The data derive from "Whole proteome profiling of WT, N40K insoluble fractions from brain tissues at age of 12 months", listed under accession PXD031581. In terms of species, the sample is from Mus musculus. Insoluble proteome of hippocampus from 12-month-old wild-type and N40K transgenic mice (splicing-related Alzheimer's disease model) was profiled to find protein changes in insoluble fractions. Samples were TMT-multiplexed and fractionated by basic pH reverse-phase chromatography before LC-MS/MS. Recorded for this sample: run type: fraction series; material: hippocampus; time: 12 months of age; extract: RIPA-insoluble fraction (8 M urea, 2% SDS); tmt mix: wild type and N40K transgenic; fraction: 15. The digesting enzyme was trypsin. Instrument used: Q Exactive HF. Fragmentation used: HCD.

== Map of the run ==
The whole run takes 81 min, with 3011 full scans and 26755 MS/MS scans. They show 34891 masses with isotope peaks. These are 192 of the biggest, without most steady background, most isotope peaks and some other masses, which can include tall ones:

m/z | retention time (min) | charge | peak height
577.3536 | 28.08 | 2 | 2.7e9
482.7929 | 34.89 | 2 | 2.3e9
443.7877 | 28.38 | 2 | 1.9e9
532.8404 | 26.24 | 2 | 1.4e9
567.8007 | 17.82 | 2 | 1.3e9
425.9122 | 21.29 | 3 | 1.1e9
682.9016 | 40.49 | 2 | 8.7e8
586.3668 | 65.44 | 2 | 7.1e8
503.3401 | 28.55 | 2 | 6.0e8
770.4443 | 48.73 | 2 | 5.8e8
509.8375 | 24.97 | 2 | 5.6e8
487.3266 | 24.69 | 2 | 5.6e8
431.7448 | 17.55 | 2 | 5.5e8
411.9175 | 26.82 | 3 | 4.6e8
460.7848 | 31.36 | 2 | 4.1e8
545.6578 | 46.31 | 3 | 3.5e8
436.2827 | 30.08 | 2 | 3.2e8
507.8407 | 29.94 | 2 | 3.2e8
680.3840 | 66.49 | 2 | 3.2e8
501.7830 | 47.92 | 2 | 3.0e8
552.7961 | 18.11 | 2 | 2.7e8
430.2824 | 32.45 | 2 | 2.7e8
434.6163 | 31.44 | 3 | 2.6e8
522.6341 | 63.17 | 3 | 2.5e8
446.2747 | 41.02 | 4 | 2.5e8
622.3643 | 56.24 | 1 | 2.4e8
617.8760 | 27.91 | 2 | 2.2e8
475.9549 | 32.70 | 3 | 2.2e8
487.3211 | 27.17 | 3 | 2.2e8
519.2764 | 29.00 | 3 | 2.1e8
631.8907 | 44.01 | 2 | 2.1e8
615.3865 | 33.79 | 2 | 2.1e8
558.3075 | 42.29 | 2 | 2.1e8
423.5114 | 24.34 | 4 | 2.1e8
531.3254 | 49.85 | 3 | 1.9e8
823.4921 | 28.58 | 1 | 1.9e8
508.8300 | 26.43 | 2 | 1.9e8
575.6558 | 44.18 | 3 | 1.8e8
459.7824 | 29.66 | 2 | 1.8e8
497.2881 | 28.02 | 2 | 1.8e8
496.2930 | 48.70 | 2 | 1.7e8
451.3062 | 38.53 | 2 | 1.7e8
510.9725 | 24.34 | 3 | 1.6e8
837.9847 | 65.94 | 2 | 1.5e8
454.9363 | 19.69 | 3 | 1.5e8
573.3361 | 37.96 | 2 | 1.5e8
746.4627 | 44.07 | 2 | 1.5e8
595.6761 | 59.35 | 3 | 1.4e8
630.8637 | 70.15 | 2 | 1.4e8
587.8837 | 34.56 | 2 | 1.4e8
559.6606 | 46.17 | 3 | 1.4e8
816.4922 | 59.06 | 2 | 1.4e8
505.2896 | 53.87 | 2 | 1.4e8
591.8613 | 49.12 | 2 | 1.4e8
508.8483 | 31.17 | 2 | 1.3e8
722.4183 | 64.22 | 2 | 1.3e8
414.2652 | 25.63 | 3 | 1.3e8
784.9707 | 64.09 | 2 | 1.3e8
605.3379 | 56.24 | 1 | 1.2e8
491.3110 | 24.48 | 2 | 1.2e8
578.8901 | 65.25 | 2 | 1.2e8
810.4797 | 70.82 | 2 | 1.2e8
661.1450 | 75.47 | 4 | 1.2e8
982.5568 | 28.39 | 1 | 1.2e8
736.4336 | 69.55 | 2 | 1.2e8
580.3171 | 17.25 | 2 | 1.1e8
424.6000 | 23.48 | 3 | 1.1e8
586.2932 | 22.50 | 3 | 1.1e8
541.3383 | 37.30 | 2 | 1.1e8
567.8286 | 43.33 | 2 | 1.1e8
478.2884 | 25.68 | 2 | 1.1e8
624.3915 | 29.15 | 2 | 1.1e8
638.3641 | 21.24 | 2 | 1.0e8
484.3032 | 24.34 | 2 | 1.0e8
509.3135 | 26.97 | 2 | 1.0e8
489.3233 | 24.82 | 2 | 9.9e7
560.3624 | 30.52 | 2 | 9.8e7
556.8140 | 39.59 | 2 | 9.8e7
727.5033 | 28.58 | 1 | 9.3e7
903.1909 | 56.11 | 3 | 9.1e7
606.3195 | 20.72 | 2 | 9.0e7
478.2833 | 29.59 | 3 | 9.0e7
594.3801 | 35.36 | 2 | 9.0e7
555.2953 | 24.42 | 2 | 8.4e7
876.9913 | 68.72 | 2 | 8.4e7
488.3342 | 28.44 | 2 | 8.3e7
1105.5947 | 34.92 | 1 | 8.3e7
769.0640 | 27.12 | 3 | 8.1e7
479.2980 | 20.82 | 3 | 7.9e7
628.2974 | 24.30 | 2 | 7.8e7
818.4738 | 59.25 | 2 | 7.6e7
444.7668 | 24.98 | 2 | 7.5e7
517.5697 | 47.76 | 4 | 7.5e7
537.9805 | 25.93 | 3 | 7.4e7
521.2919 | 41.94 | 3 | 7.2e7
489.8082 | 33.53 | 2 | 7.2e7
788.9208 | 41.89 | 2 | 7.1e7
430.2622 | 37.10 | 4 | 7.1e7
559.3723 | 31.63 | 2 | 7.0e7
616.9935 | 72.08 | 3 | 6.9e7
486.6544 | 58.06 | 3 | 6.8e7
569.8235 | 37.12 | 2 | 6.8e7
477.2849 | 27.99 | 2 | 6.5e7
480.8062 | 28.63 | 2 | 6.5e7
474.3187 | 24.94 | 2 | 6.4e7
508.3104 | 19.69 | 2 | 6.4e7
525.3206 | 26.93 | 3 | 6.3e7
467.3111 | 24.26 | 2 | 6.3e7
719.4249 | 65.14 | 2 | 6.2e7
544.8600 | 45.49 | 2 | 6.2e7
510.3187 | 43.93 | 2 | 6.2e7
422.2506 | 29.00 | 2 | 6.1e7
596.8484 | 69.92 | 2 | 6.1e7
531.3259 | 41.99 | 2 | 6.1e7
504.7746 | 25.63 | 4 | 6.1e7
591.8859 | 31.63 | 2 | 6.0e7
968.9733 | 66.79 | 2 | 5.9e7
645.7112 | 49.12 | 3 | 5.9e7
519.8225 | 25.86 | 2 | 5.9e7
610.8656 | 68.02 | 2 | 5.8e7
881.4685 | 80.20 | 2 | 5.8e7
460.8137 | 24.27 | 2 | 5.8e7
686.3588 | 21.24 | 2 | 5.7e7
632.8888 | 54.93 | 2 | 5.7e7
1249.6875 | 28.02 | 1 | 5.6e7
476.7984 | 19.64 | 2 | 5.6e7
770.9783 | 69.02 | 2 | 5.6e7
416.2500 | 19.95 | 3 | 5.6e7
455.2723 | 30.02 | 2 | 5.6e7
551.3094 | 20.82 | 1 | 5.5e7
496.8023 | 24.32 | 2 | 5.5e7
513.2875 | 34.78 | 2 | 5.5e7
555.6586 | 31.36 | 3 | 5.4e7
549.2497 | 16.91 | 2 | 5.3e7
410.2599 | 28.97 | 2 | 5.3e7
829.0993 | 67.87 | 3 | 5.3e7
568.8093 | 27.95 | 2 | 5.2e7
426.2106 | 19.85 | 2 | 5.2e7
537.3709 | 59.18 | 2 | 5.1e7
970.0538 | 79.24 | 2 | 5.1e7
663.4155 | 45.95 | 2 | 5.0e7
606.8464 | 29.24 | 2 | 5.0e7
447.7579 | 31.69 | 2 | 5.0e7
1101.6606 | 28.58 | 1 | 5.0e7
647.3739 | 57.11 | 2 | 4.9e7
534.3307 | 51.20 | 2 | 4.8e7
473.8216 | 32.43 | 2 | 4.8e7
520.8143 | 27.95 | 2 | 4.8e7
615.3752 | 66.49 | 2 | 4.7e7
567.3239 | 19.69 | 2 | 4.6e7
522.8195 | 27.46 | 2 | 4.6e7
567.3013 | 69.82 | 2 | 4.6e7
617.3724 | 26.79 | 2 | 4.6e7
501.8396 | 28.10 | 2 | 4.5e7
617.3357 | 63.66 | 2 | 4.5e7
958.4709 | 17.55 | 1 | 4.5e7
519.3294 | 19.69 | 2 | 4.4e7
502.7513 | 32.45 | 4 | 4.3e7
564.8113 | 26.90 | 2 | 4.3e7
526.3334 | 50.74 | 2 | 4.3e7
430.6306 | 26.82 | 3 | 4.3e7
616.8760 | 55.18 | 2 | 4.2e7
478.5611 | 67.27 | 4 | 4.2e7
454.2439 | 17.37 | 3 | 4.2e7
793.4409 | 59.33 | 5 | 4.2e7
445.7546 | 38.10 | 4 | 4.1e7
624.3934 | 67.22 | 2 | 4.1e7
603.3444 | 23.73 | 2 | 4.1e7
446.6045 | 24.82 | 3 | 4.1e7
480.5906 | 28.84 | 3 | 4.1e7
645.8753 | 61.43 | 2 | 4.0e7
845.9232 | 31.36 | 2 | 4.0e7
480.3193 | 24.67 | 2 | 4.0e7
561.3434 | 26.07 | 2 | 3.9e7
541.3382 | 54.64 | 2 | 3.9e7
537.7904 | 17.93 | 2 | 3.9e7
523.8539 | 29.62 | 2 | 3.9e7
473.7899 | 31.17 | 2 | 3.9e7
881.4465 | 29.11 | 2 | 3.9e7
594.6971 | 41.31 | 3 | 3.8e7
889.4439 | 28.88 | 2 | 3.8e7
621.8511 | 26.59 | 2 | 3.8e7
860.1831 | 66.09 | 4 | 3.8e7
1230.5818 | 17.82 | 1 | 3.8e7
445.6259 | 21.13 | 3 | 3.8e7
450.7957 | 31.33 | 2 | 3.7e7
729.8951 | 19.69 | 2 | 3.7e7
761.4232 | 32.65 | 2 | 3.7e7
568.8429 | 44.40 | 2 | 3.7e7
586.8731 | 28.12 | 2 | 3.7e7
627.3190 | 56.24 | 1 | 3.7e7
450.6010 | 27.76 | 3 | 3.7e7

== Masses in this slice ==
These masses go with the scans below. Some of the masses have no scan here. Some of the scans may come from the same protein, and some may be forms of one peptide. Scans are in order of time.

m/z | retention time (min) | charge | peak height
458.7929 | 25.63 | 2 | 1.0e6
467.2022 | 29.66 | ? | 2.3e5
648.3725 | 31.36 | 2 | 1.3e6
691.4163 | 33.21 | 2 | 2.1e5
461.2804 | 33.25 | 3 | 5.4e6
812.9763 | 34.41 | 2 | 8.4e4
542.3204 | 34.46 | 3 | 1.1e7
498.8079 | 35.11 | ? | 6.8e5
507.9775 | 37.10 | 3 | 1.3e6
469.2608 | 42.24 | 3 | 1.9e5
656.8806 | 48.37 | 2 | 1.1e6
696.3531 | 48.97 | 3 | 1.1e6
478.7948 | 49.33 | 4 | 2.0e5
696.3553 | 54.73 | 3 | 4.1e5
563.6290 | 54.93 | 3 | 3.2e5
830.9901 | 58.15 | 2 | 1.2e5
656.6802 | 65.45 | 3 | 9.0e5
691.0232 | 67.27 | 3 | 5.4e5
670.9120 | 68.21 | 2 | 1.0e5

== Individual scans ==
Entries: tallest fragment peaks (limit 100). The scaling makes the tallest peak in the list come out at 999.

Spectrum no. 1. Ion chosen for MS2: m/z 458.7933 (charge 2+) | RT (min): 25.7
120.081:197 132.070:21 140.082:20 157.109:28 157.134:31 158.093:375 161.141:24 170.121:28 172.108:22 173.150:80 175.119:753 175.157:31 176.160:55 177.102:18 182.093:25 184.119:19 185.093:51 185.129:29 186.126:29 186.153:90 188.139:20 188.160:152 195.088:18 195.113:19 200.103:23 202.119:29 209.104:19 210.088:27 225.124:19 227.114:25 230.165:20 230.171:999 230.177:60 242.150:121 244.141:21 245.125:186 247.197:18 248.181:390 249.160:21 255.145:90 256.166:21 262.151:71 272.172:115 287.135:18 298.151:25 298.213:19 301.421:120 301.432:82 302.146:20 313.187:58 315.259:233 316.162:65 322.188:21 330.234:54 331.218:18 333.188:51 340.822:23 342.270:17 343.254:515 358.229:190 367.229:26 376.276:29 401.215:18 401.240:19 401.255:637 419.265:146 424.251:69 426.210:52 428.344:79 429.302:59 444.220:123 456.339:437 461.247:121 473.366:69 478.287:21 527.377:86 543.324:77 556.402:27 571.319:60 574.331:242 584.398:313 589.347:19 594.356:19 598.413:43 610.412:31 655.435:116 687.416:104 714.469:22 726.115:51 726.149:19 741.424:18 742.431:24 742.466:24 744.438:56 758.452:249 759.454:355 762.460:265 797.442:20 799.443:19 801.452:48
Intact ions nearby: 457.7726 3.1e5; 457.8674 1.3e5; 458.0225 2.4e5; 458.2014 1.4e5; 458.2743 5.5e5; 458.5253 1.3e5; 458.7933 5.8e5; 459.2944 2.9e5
Candidate sequences:
- (tmt)-IIAAGSR: about even
- (tmt)-LLAAGSR: about even
From: LLGL scribble cell polarity complex component 2 (Llgl2, Q3TJ91) (or a close relative)
Annotated peaks, assuming the first: y1 175.119; y2 262.151; y5 461.247; y6 574.331; b1 343.254; b2 456.339; b3 527.377; b4 598.413; b5 655.435; b6 742.466; y1-18 157.109; y1-17 158.093; y2-18 244.141; y2-17 245.125; y3-17 302.146; y5-17 444.220; a1 315.259; a2 428.344; a6 714.469; internal AAG 200.103; internal IAA 256.166; internal AAGS 287.135; internal IAAG 313.187; intact tag 230.171

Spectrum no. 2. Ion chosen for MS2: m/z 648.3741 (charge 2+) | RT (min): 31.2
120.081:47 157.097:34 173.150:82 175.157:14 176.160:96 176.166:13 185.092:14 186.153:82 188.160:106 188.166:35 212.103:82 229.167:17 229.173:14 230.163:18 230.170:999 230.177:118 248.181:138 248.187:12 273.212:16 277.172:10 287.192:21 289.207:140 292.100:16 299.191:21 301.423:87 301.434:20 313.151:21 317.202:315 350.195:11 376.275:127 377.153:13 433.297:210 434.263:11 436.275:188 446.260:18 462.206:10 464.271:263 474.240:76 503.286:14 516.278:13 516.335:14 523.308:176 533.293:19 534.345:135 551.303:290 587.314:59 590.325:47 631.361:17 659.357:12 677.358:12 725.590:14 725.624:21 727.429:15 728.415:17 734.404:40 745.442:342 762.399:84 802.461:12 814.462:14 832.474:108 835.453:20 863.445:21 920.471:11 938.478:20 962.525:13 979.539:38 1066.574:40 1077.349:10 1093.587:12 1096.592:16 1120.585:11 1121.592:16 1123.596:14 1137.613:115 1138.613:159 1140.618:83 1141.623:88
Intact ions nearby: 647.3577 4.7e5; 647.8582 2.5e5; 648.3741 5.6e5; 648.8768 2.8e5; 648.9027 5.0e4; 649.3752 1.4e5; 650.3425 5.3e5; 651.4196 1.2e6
Candidate sequences:
- (tmt)-SFSPNTGK(tmt): almost certain
From: Non-selective voltage-gated ion channel VDAC1 (Vdac1, Q60932)
Annotated peaks: y1 376.275; y2 433.297; y3 534.345; y5 745.442; y6 832.474; y7 979.539; b1 317.202; b2 464.271; b3 551.303; b5 762.399; b6 863.445; b7 920.471; y3-18 516.335; y4-17 631.361; y5-18 727.429; y5-17 728.415; y6-18 814.462; b2-18 446.260; b3-18 533.293; a1 289.207; a2 436.275; a3 523.308; a5 734.404; a6 835.453; internal SP-28 157.097; internal SP 185.092; internal PN 212.103; internal PNT 313.151; Imm-F 120.081; intact tag 230.170

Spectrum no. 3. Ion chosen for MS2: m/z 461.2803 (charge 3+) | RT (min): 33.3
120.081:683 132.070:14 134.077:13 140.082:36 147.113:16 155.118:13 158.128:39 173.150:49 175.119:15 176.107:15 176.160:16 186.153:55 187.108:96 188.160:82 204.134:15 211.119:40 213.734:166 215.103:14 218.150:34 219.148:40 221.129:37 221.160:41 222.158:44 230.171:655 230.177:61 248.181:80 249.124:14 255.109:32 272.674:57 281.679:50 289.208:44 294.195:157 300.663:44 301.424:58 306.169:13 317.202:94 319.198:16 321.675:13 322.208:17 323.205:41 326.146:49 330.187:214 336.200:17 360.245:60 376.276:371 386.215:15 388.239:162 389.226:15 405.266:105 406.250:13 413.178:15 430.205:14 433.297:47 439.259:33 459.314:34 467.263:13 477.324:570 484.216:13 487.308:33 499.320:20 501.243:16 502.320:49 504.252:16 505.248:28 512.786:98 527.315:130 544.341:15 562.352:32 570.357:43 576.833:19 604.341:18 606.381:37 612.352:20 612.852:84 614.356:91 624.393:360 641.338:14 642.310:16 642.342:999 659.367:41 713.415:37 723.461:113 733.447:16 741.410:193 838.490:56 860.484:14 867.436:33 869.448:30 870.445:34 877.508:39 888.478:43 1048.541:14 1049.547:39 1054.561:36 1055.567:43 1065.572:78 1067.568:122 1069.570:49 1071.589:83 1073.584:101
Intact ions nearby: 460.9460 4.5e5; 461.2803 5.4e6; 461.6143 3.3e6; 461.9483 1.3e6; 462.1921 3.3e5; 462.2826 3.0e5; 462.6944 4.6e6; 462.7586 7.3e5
Candidate sequences:
- (tmt)-SARDVFTK(tmt): almost certain
From: Non-selective voltage-gated ion channel VDAC1 (Vdac1, Q60932)
Annotated peaks: y1 376.276; y2 477.324; y3 624.393; y4 723.461; y5 838.490; b1 317.202; b2 388.239; b3 544.341; b3^2 272.674; b4 659.367; b4^2 330.187; y2-18 459.314; y3-18 606.381; b3-17 527.315; b4-17 642.342; b4-17^2 321.675; b5-17 741.410; b6-17 888.478; a1 289.208; a2 360.245; internal DV-28 187.108; internal DV 215.103; internal FT-28 221.129; internal FT 249.124; Imm-F 120.081; intact tag 230.171

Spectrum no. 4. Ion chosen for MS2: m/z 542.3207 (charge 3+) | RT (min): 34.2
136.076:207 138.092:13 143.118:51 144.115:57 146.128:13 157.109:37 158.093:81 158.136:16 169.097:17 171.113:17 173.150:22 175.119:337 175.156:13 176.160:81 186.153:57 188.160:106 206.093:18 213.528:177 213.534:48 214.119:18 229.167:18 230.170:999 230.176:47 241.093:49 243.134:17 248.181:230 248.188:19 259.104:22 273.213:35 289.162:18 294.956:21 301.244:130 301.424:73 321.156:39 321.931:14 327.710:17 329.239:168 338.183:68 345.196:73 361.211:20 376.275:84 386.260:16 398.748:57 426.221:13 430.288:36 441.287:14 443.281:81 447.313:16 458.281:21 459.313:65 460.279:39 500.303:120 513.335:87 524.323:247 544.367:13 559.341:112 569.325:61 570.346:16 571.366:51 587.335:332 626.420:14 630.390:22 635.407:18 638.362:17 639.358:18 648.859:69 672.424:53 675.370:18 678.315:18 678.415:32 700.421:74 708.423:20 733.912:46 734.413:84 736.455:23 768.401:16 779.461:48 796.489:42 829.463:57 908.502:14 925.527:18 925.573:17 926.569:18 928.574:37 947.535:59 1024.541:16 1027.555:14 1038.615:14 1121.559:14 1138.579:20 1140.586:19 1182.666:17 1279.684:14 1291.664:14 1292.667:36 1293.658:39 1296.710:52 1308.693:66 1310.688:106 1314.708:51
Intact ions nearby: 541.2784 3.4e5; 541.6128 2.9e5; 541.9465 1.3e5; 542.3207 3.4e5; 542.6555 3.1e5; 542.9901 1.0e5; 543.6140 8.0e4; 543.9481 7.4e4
Candidate sequences:
- (tmt)-VNGSLETK(tmt)YR: almost certain
From: Non-selective voltage-gated ion channel VDAC1 (Vdac1, Q60932)
Annotated peaks: y1 175.119; y2 338.183; y4 796.489; y4^2 398.748; y5 925.527; y6 1038.615; y8 1182.666; y9 1296.710; y9^2 648.859; b1 329.239; b2 443.281; b3 500.303; b4 587.335; b5 700.421; b6 829.463; y1-18 157.109; y1-17 158.093; y2-17 321.156; y3-17 678.415; y4-17 779.461; y5-17 908.502; y9-17 1279.684; b4-18 569.325; a1 301.244; a4 559.341; a5 672.424; internal NGS-18 241.093; internal NGS 259.104; Imm-Y 136.076; intact tag 230.170

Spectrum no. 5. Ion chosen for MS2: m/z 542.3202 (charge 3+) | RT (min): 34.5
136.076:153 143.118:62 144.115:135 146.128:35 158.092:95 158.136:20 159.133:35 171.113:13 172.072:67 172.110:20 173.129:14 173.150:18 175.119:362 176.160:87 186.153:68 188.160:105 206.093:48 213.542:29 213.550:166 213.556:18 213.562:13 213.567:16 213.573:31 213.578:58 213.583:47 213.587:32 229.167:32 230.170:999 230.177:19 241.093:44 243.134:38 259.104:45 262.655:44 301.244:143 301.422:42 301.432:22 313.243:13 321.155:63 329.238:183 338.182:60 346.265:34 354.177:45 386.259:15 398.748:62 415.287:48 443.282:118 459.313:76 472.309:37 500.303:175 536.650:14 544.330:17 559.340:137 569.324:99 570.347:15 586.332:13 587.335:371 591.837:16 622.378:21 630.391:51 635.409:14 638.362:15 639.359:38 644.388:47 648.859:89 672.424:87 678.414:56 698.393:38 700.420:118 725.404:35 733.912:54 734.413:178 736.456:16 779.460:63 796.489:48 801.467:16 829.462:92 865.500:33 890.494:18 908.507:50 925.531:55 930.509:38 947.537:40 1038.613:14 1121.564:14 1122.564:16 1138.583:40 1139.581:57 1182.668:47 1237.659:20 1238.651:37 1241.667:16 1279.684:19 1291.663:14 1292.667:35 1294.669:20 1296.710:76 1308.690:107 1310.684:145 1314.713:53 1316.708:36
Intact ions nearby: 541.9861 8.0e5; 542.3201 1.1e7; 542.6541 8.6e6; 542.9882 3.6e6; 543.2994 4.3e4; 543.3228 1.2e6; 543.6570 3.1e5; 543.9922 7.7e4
The same precursor as scan 4 and at about the same time. Recurring here: that scan's y2, y4, y4^2, y5, y6, y8, y9 and y9^2.
Candidate sequences:
- (tmt)-VNGSLETK(tmt)YR: almost certain
From: Non-selective voltage-gated ion channel VDAC1 (Vdac1, Q60932)
Annotated peaks: y1 175.119; y2 338.182; y4 796.489; y4^2 398.748; y5 925.531; y6 1038.613; y8 1182.668; y8^2 591.837; y9 1296.710; y9^2 648.859; b1 329.238; b2 443.282; b3 500.303; b4 587.335; b5 700.420; b6 829.462; b7 930.509; b8^2 644.388; y1-17 158.092; y2-17 321.155; y3-17 678.414; y4-17 779.460; y5-17 908.507; y9-17 1279.684; b4-18 569.324; a1 301.244; a2 415.287; a3 472.309; a4 559.340; a5 672.424; a6 801.467; internal NG 172.072; internal NGS-18 241.093; internal LE 243.134; internal NGS 259.104; internal TK(tmt) 459.313; internal TK(tmt)Y 622.378; Imm-Y 136.076; intact tag 230.170

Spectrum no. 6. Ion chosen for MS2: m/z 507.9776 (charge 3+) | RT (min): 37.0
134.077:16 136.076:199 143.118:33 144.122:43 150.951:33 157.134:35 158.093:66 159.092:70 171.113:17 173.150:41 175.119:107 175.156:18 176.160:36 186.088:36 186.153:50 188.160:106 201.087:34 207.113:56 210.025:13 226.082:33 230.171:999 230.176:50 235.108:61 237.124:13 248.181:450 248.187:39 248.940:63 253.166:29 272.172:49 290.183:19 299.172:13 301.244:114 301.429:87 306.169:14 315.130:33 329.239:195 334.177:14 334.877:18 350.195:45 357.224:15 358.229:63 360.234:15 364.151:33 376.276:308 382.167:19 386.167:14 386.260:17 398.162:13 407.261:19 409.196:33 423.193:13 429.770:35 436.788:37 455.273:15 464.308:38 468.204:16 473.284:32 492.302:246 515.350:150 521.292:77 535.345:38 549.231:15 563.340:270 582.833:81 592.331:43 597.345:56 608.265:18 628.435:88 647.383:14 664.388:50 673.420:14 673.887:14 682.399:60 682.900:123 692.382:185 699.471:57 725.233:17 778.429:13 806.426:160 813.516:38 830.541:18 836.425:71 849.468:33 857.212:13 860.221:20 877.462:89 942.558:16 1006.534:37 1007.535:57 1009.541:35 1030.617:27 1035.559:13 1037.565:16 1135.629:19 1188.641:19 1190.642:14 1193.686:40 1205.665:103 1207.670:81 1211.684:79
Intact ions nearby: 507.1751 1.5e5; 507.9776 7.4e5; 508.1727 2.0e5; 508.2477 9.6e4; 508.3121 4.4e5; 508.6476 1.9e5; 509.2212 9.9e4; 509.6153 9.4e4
Candidate sequences:
- (tmt)-VYAENAIRK(tmt): almost certain
From: Charged multivesicular body protein 1a (Chmp1a, Q921W0)
Annotated peaks: y1 376.276; y5 830.541; y7 1030.617; y8 1193.686; y8^2 597.345; b1 329.239; b2 492.302; b3 563.340; b4 692.382; b5 806.426; b6 877.462; y2-17 515.350; y3-17 628.435; y4-17 699.471; y5-17 813.516; y5-17^2 407.261; y6-17 942.558; a1 301.244; a2 464.308; a3 535.345; a4 664.388; a5 778.429; a6 849.468; internal NAI 299.172; internal AEN 315.130; internal YAE 364.151; internal AENA 386.167; internal NAIR 455.273; Imm-Y 136.076; intact tag 230.171

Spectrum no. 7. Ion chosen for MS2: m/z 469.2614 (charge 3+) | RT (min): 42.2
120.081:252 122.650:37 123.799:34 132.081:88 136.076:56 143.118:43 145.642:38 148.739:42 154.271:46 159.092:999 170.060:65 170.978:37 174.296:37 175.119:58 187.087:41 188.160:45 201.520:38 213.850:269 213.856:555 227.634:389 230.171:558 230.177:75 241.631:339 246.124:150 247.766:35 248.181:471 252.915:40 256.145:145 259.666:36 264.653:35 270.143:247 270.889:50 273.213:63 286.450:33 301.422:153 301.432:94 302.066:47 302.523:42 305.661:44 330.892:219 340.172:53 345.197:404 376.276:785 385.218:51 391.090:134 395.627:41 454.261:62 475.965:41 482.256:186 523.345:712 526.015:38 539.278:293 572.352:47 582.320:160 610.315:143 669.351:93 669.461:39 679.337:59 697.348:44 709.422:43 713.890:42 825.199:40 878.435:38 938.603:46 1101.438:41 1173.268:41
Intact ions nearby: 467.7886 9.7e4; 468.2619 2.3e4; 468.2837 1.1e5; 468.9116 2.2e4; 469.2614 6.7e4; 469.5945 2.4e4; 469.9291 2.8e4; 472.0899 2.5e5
Candidate sequences:
- (tmt)-DHGASWFK(tmt): almost certain
From: Mitogen-activated protein kinase kinase kinase 5 (Map3k5, O35099)
Annotated peaks: y1 376.276; y2 523.345; y3 709.422; b1 345.197; b2 482.256; b2^2 241.631; b3 539.278; b3^2 270.143; b4 610.315; b4^2 305.661; b5 697.348; b5-18 679.337; b5-18^2 340.172; a2 454.261; a4 582.320; a5 669.351; Imm-F 120.081; Imm-W 159.092; intact tag 230.171

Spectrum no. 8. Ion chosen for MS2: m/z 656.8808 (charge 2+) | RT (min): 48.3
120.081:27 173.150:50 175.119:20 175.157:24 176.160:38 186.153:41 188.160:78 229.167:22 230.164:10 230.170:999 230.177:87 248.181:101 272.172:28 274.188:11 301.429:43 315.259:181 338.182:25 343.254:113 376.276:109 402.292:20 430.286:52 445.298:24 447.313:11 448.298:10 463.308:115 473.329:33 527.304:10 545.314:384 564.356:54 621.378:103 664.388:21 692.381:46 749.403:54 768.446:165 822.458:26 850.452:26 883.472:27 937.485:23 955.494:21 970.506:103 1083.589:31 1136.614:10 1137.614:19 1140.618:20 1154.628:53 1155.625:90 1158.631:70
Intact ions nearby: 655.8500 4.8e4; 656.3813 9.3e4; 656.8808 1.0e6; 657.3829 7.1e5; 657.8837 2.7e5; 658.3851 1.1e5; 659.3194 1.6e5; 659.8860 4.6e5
Candidate sequences:
- (tmt)-ISDFGTSK(tmt): almost certain
From: Mitogen-activated protein kinase kinase kinase 5 (Map3k5, O35099) (or a close relative)
Annotated peaks: y1 376.276; y2 463.308; y3 564.356; y4 621.378; y5 768.446; y6 883.472; y7 970.506; b1 343.254; b2 430.286; b3 545.314; b4 692.381; b5 749.403; b6 850.452; b7 937.485; y2-18 445.298; b3-18 527.304; a1 315.259; a2 402.292; a4 664.388; a6 822.458; Imm-F 120.081; intact tag 230.170

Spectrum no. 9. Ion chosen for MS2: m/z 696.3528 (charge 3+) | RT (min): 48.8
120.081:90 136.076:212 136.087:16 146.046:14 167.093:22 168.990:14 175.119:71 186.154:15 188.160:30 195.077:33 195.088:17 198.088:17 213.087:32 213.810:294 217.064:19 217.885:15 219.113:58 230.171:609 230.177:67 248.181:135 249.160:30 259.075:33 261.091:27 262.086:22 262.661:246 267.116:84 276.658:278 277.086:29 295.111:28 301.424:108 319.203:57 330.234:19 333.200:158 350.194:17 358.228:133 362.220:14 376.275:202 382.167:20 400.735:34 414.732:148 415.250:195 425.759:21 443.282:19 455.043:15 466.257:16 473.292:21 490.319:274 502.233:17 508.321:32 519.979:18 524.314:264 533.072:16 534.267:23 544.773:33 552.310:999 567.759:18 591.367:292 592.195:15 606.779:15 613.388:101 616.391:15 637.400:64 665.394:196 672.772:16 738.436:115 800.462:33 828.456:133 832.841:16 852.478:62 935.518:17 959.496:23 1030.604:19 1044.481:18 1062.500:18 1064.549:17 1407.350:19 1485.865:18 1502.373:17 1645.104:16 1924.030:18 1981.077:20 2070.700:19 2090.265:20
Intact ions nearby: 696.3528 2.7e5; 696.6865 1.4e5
Candidate sequences:
- (tmt)-QGHIYMEM(ox)NFTNK(tmt): almost certain
From: AP-2 complex subunit beta (Ap2b1, Q9DBG3)
Annotated peaks: y1 376.275; y2 490.319; y3 591.367; y4 738.436; y5 852.478; b1 358.228; b2 415.250; b3 552.310; b3^2 276.658; b4 665.394; b4^2 333.200; b5 828.456; b5^2 414.732; b6 959.496; b7^2 544.773; y2-17 473.292; y6-64 935.518; a1 330.234; a3 524.314; a4 637.400; a5 800.462; internal GH-28 167.093; internal GH 195.088; internal EM(ox)-18 259.075; internal ME 261.091; internal M(ox)N 262.086; internal YM-28 267.116; internal EM(ox) 277.086; internal YM 295.111; Imm-F 120.081; Imm-Y 136.076; intact tag 230.171

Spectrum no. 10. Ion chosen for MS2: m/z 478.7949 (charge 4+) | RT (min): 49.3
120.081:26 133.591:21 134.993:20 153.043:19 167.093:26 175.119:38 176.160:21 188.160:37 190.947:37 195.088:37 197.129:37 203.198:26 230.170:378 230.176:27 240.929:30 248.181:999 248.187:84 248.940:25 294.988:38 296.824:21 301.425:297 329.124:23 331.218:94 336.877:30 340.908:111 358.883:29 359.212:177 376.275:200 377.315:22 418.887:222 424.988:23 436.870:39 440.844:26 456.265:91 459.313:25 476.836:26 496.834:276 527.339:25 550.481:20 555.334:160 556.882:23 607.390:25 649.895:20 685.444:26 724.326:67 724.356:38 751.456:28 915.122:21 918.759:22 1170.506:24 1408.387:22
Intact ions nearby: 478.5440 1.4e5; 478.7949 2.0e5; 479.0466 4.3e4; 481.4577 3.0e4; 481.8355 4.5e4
Candidate sequences: no reliable match

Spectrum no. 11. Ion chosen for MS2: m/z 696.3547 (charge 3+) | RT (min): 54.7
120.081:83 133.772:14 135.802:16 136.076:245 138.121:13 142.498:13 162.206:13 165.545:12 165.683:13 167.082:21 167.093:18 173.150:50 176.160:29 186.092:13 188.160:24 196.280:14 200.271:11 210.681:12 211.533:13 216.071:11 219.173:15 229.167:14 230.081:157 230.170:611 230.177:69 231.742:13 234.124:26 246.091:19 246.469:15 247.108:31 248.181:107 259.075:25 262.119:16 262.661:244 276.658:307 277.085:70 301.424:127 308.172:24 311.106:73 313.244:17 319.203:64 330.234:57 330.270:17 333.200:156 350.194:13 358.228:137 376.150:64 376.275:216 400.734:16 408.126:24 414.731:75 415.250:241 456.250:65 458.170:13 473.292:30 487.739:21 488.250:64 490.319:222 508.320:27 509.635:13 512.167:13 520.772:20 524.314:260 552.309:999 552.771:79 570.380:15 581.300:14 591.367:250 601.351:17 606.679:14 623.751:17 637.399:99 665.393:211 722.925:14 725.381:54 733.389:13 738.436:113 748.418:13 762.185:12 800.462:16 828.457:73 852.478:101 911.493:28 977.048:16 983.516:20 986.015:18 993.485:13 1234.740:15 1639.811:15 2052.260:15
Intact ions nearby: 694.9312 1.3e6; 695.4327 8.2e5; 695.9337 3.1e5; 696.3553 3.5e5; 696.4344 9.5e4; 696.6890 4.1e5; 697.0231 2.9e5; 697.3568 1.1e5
The same precursor as scan 9, but 6 min later. A modification may sit on another residue here, which would move the fragments between the two sites. Recurring here: that scan's b4^2, b5, b5^2, y1, y2, y3, y4 and y5.
Candidate sequences:
- (tmt)-QGHIYM(ox)EMNFTNK(tmt): almost certain
From: AP-2 complex subunit beta (Ap2b1, Q9DBG3)
Annotated peaks: y1 376.275; y2 490.319; y3 591.367; y4 738.436; y5 852.478; y6 983.516; b1 358.228; b2 415.250; b3 552.309; b3^2 276.658; b4 665.393; b4^2 333.200; b5 828.457; b5^2 414.731; b6^2 488.250; b7^2 552.771; y2-17 473.292; b6-64 911.493; a1 330.234; a3 524.314; a4 637.399; a5 800.462; internal NF-28 234.124; internal MN 246.091; internal M(ox)E-18 259.075; internal NF 262.119; internal M(ox)E 277.085; internal GHI 308.172; internal YM(ox) 311.106; internal M(ox)EM 408.126; Imm-F 120.081; Imm-Y 136.076; intact tag 230.170

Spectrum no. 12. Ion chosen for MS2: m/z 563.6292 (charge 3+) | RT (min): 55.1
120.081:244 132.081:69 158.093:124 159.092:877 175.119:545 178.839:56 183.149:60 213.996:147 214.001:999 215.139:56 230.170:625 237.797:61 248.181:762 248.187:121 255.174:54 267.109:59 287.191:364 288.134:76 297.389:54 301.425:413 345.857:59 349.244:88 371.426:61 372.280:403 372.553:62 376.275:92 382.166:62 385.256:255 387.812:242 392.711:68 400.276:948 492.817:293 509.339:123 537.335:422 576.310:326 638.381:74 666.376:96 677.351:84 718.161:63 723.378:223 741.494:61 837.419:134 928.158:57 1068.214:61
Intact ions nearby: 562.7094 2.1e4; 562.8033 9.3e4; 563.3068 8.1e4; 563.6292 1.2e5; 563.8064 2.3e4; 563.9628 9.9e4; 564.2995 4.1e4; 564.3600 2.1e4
Candidate sequences:
- (tmt)-GIHEWNFGASSVR: almost certain
From: Mitogen-activated protein kinase kinase kinase 5 (Map3k5, O35099)
Annotated peaks: y1 175.119; y6 576.310; y7 723.378; y8 837.419; b1 287.191; b2 400.276; b3 537.335; b4 666.376; y1-17 158.093; a2 372.280; a3 509.339; a4 638.381; internal HE 267.109; Imm-F 120.081; Imm-W 159.092; intact tag 230.170

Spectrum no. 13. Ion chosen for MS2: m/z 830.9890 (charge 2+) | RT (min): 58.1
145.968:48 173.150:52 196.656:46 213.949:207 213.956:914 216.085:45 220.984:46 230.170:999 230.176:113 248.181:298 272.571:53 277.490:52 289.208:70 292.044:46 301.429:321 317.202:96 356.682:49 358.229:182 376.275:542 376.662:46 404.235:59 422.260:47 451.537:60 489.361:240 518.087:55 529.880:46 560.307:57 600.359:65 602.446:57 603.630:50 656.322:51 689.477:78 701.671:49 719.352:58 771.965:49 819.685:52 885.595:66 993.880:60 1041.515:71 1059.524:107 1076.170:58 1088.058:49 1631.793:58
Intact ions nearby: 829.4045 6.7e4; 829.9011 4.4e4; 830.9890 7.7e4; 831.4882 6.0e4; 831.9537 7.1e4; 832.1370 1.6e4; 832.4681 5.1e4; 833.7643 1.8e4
Candidate sequences:
- (tmt)-SSSNNGPVSILK(tmt): almost certain
From: Protein inturned (Intu, Q059U7)
Annotated peaks: y1 376.275; y2 489.361; y3 602.446; y4 689.477; y6 885.595; b1 317.202; b2 404.235; b5 719.352; b9 1059.524; b9-18 1041.515; a1 289.208; intact tag 230.170

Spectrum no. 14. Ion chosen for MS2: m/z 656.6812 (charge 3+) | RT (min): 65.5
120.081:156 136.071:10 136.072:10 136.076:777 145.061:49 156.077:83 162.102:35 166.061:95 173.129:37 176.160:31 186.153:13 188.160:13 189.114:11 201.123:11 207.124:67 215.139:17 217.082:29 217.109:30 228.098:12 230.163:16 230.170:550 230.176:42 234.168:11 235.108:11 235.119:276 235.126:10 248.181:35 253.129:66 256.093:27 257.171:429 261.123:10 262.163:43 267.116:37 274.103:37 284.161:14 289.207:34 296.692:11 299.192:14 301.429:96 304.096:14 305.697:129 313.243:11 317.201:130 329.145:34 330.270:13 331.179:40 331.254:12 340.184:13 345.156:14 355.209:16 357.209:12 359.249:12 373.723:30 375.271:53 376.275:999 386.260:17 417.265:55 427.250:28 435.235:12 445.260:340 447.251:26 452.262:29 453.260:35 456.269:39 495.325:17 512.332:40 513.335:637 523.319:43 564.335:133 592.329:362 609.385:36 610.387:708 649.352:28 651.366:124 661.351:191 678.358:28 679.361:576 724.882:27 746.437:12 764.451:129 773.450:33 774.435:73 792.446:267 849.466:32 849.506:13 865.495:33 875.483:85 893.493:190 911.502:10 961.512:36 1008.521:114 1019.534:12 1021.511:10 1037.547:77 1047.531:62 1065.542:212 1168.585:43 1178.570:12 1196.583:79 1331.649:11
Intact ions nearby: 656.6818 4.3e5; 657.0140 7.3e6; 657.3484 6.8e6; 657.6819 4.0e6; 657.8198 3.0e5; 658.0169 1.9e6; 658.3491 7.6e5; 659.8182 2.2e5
Candidate sequences:
- (tmt)-SQFSLTNGMYPHK(tmt): highly likely
From: Large ribosomal subunit protein eL6 (Rpl6, P47911)
Annotated peaks: y1 376.275; y2 513.335; y2^2 257.171; y3 610.387; y3^2 305.697; y4 773.450; y6 961.512; b1 317.201; b2 445.260; b3 592.329; b4 679.361; b5 792.446; b6 893.493; y1-17 359.249; y2-18 495.325; b2-18 427.250; b4-18 661.351; b5-18 774.435; b6-18 875.483; b8-17 1047.531; b9-17 1178.570; a1 289.207; a2 417.265; a3 564.335; a4 651.366; a5 764.451; a6 865.495; internal SL-28 173.129; internal SL 201.123; internal PH-28 207.124; internal LT 215.139; internal FS 235.108; internal PH 235.119; internal YP 261.123; Imm-F 120.081; Imm-Y 136.076; intact tag 230.170

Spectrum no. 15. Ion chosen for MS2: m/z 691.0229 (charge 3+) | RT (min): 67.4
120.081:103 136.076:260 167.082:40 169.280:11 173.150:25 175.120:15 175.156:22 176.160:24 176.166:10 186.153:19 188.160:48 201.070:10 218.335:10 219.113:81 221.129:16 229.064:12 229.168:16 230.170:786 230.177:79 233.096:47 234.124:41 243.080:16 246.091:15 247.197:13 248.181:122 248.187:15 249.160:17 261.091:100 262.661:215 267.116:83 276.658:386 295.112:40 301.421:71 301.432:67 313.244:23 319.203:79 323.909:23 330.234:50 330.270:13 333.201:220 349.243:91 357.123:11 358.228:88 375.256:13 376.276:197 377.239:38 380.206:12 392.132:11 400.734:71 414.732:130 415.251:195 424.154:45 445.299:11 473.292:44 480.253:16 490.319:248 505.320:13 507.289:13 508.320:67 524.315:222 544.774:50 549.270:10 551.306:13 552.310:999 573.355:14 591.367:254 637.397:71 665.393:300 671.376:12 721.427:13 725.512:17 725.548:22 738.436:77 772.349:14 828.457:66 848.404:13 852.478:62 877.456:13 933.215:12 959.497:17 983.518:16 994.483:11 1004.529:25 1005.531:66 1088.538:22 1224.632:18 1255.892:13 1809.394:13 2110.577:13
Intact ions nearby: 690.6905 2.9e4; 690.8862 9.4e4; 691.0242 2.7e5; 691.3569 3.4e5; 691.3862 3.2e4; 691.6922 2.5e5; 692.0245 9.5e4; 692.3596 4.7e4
Relative to scan 9, this peptide measures about 15.99 Da lighter. Shared peaks include that scan's b5^2, b6, b7^2, y1, y2, y3, y4 and y5.
Candidate sequences:
- (tmt)-QGHIYMEMNFTNK(tmt): almost certain
From: AP-2 complex subunit beta (Ap2b1, Q9DBG3)
Annotated peaks: y1 376.276; y2 490.319; y3 591.367; y4 738.436; y5 852.478; y6 983.518; b1 358.228; b2 415.251; b3 552.310; b3^2 276.658; b4 665.393; b4^2 333.201; b5 828.457; b5^2 414.732; b6 959.497; b6^2 480.253; b7 1088.538; b7^2 544.774; y2-17 473.292; y3-18 573.355; a1 330.234; a3 524.315; a4 637.397; internal ME-28 233.096; internal ME-18 243.080; internal MN 246.091; internal ME 261.091; internal YM-28 267.116; internal YM 295.112; internal MEM 392.132; internal YME 424.154; Imm-F 120.081; Imm-Y 136.076; intact tag 230.170

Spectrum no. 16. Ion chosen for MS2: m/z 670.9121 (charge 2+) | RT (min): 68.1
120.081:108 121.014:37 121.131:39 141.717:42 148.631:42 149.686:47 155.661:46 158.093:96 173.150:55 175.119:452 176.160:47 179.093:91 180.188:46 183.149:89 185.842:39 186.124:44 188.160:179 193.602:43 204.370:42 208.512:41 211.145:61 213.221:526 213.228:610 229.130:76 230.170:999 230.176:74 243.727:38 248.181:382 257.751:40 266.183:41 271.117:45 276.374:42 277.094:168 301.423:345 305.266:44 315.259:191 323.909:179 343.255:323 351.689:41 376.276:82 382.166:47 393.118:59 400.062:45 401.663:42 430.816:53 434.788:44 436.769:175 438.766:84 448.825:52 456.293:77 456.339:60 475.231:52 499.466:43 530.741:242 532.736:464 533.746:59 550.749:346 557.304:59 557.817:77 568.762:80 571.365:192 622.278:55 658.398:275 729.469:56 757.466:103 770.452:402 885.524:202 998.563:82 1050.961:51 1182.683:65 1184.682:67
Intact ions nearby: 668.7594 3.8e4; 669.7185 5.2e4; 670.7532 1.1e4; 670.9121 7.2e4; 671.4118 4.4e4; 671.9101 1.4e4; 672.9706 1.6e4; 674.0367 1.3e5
Candidate sequences:
- (tmt)-LLDSVQPIAR: almost certain
From: Androgen receptor (Ar, P19091)
Annotated peaks: y1 175.119; y4 456.293; y7 770.452; y9 998.563; b1 343.255; b2 456.339; b3 571.365; b4 658.398; b5 757.466; b6 885.524; y1-17 158.093; y2-17 229.130; a1 315.259; a5 729.469; intact tag 230.170

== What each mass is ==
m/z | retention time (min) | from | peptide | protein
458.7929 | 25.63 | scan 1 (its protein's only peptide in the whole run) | (tmt)-IIAAGSR (I or L uncertain) | Llgl2 (or a close relative) (rests on one peptide)
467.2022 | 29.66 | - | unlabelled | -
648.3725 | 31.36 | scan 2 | (tmt)-SFSPNTGK(tmt) | Vdac1
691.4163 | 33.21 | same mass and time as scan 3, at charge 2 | (tmt)-SARDVFTK(tmt) | Vdac1
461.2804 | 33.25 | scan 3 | (tmt)-SARDVFTK(tmt) | Vdac1
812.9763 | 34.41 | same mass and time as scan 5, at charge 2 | (tmt)-VNGSLETK(tmt)YR | Vdac1
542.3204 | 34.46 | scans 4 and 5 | (tmt)-VNGSLETK(tmt)YR | Vdac1
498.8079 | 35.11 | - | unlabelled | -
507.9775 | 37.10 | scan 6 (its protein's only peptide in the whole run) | (tmt)-VYAENAIRK(tmt) | Chmp1a (rests on one peptide)
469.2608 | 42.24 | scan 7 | (tmt)-DHGASWFK(tmt) | Map3k5
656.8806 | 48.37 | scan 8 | (tmt)-ISDFGTSK(tmt) | Map3k5 (or a close relative)
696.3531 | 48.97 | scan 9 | (tmt)-QGHIYMEM(ox)NFTNK(tmt) | Ap2b1
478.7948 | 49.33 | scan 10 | unlabelled | -
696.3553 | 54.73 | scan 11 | (tmt)-QGHIYM(ox)EMNFTNK(tmt) | Ap2b1
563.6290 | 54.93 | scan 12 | (tmt)-GIHEWNFGASSVR | Map3k5
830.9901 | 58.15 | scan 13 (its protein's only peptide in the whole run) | (tmt)-SSSNNGPVSILK(tmt) | Intu (rests on one peptide)
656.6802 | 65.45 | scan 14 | (tmt)-SQFSLTNGMYPHK(tmt) | Rpl6
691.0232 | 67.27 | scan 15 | (tmt)-QGHIYMEMNFTNK(tmt) | Ap2b1
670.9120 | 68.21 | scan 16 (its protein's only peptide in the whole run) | (tmt)-LLDSVQPIAR | Ar (rests on one peptide)

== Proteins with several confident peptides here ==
- Scans 2, 3, 4 and 5: 3 peptides of Non-selective voltage-gated ion channel VDAC1 (Vdac1, Q60932). These scans cover residues 26-33, 67-76 and 115-122 of its 296 residues.
- Scans 7, 8 and 12: 3 peptides of Mitogen-activated protein kinase kinase kinase 5 (Map3k5, O35099). These scans cover residues 420-427, 605-617 and 827-834 of its 1380 residues. 1 of the peptides could also come from a close relative.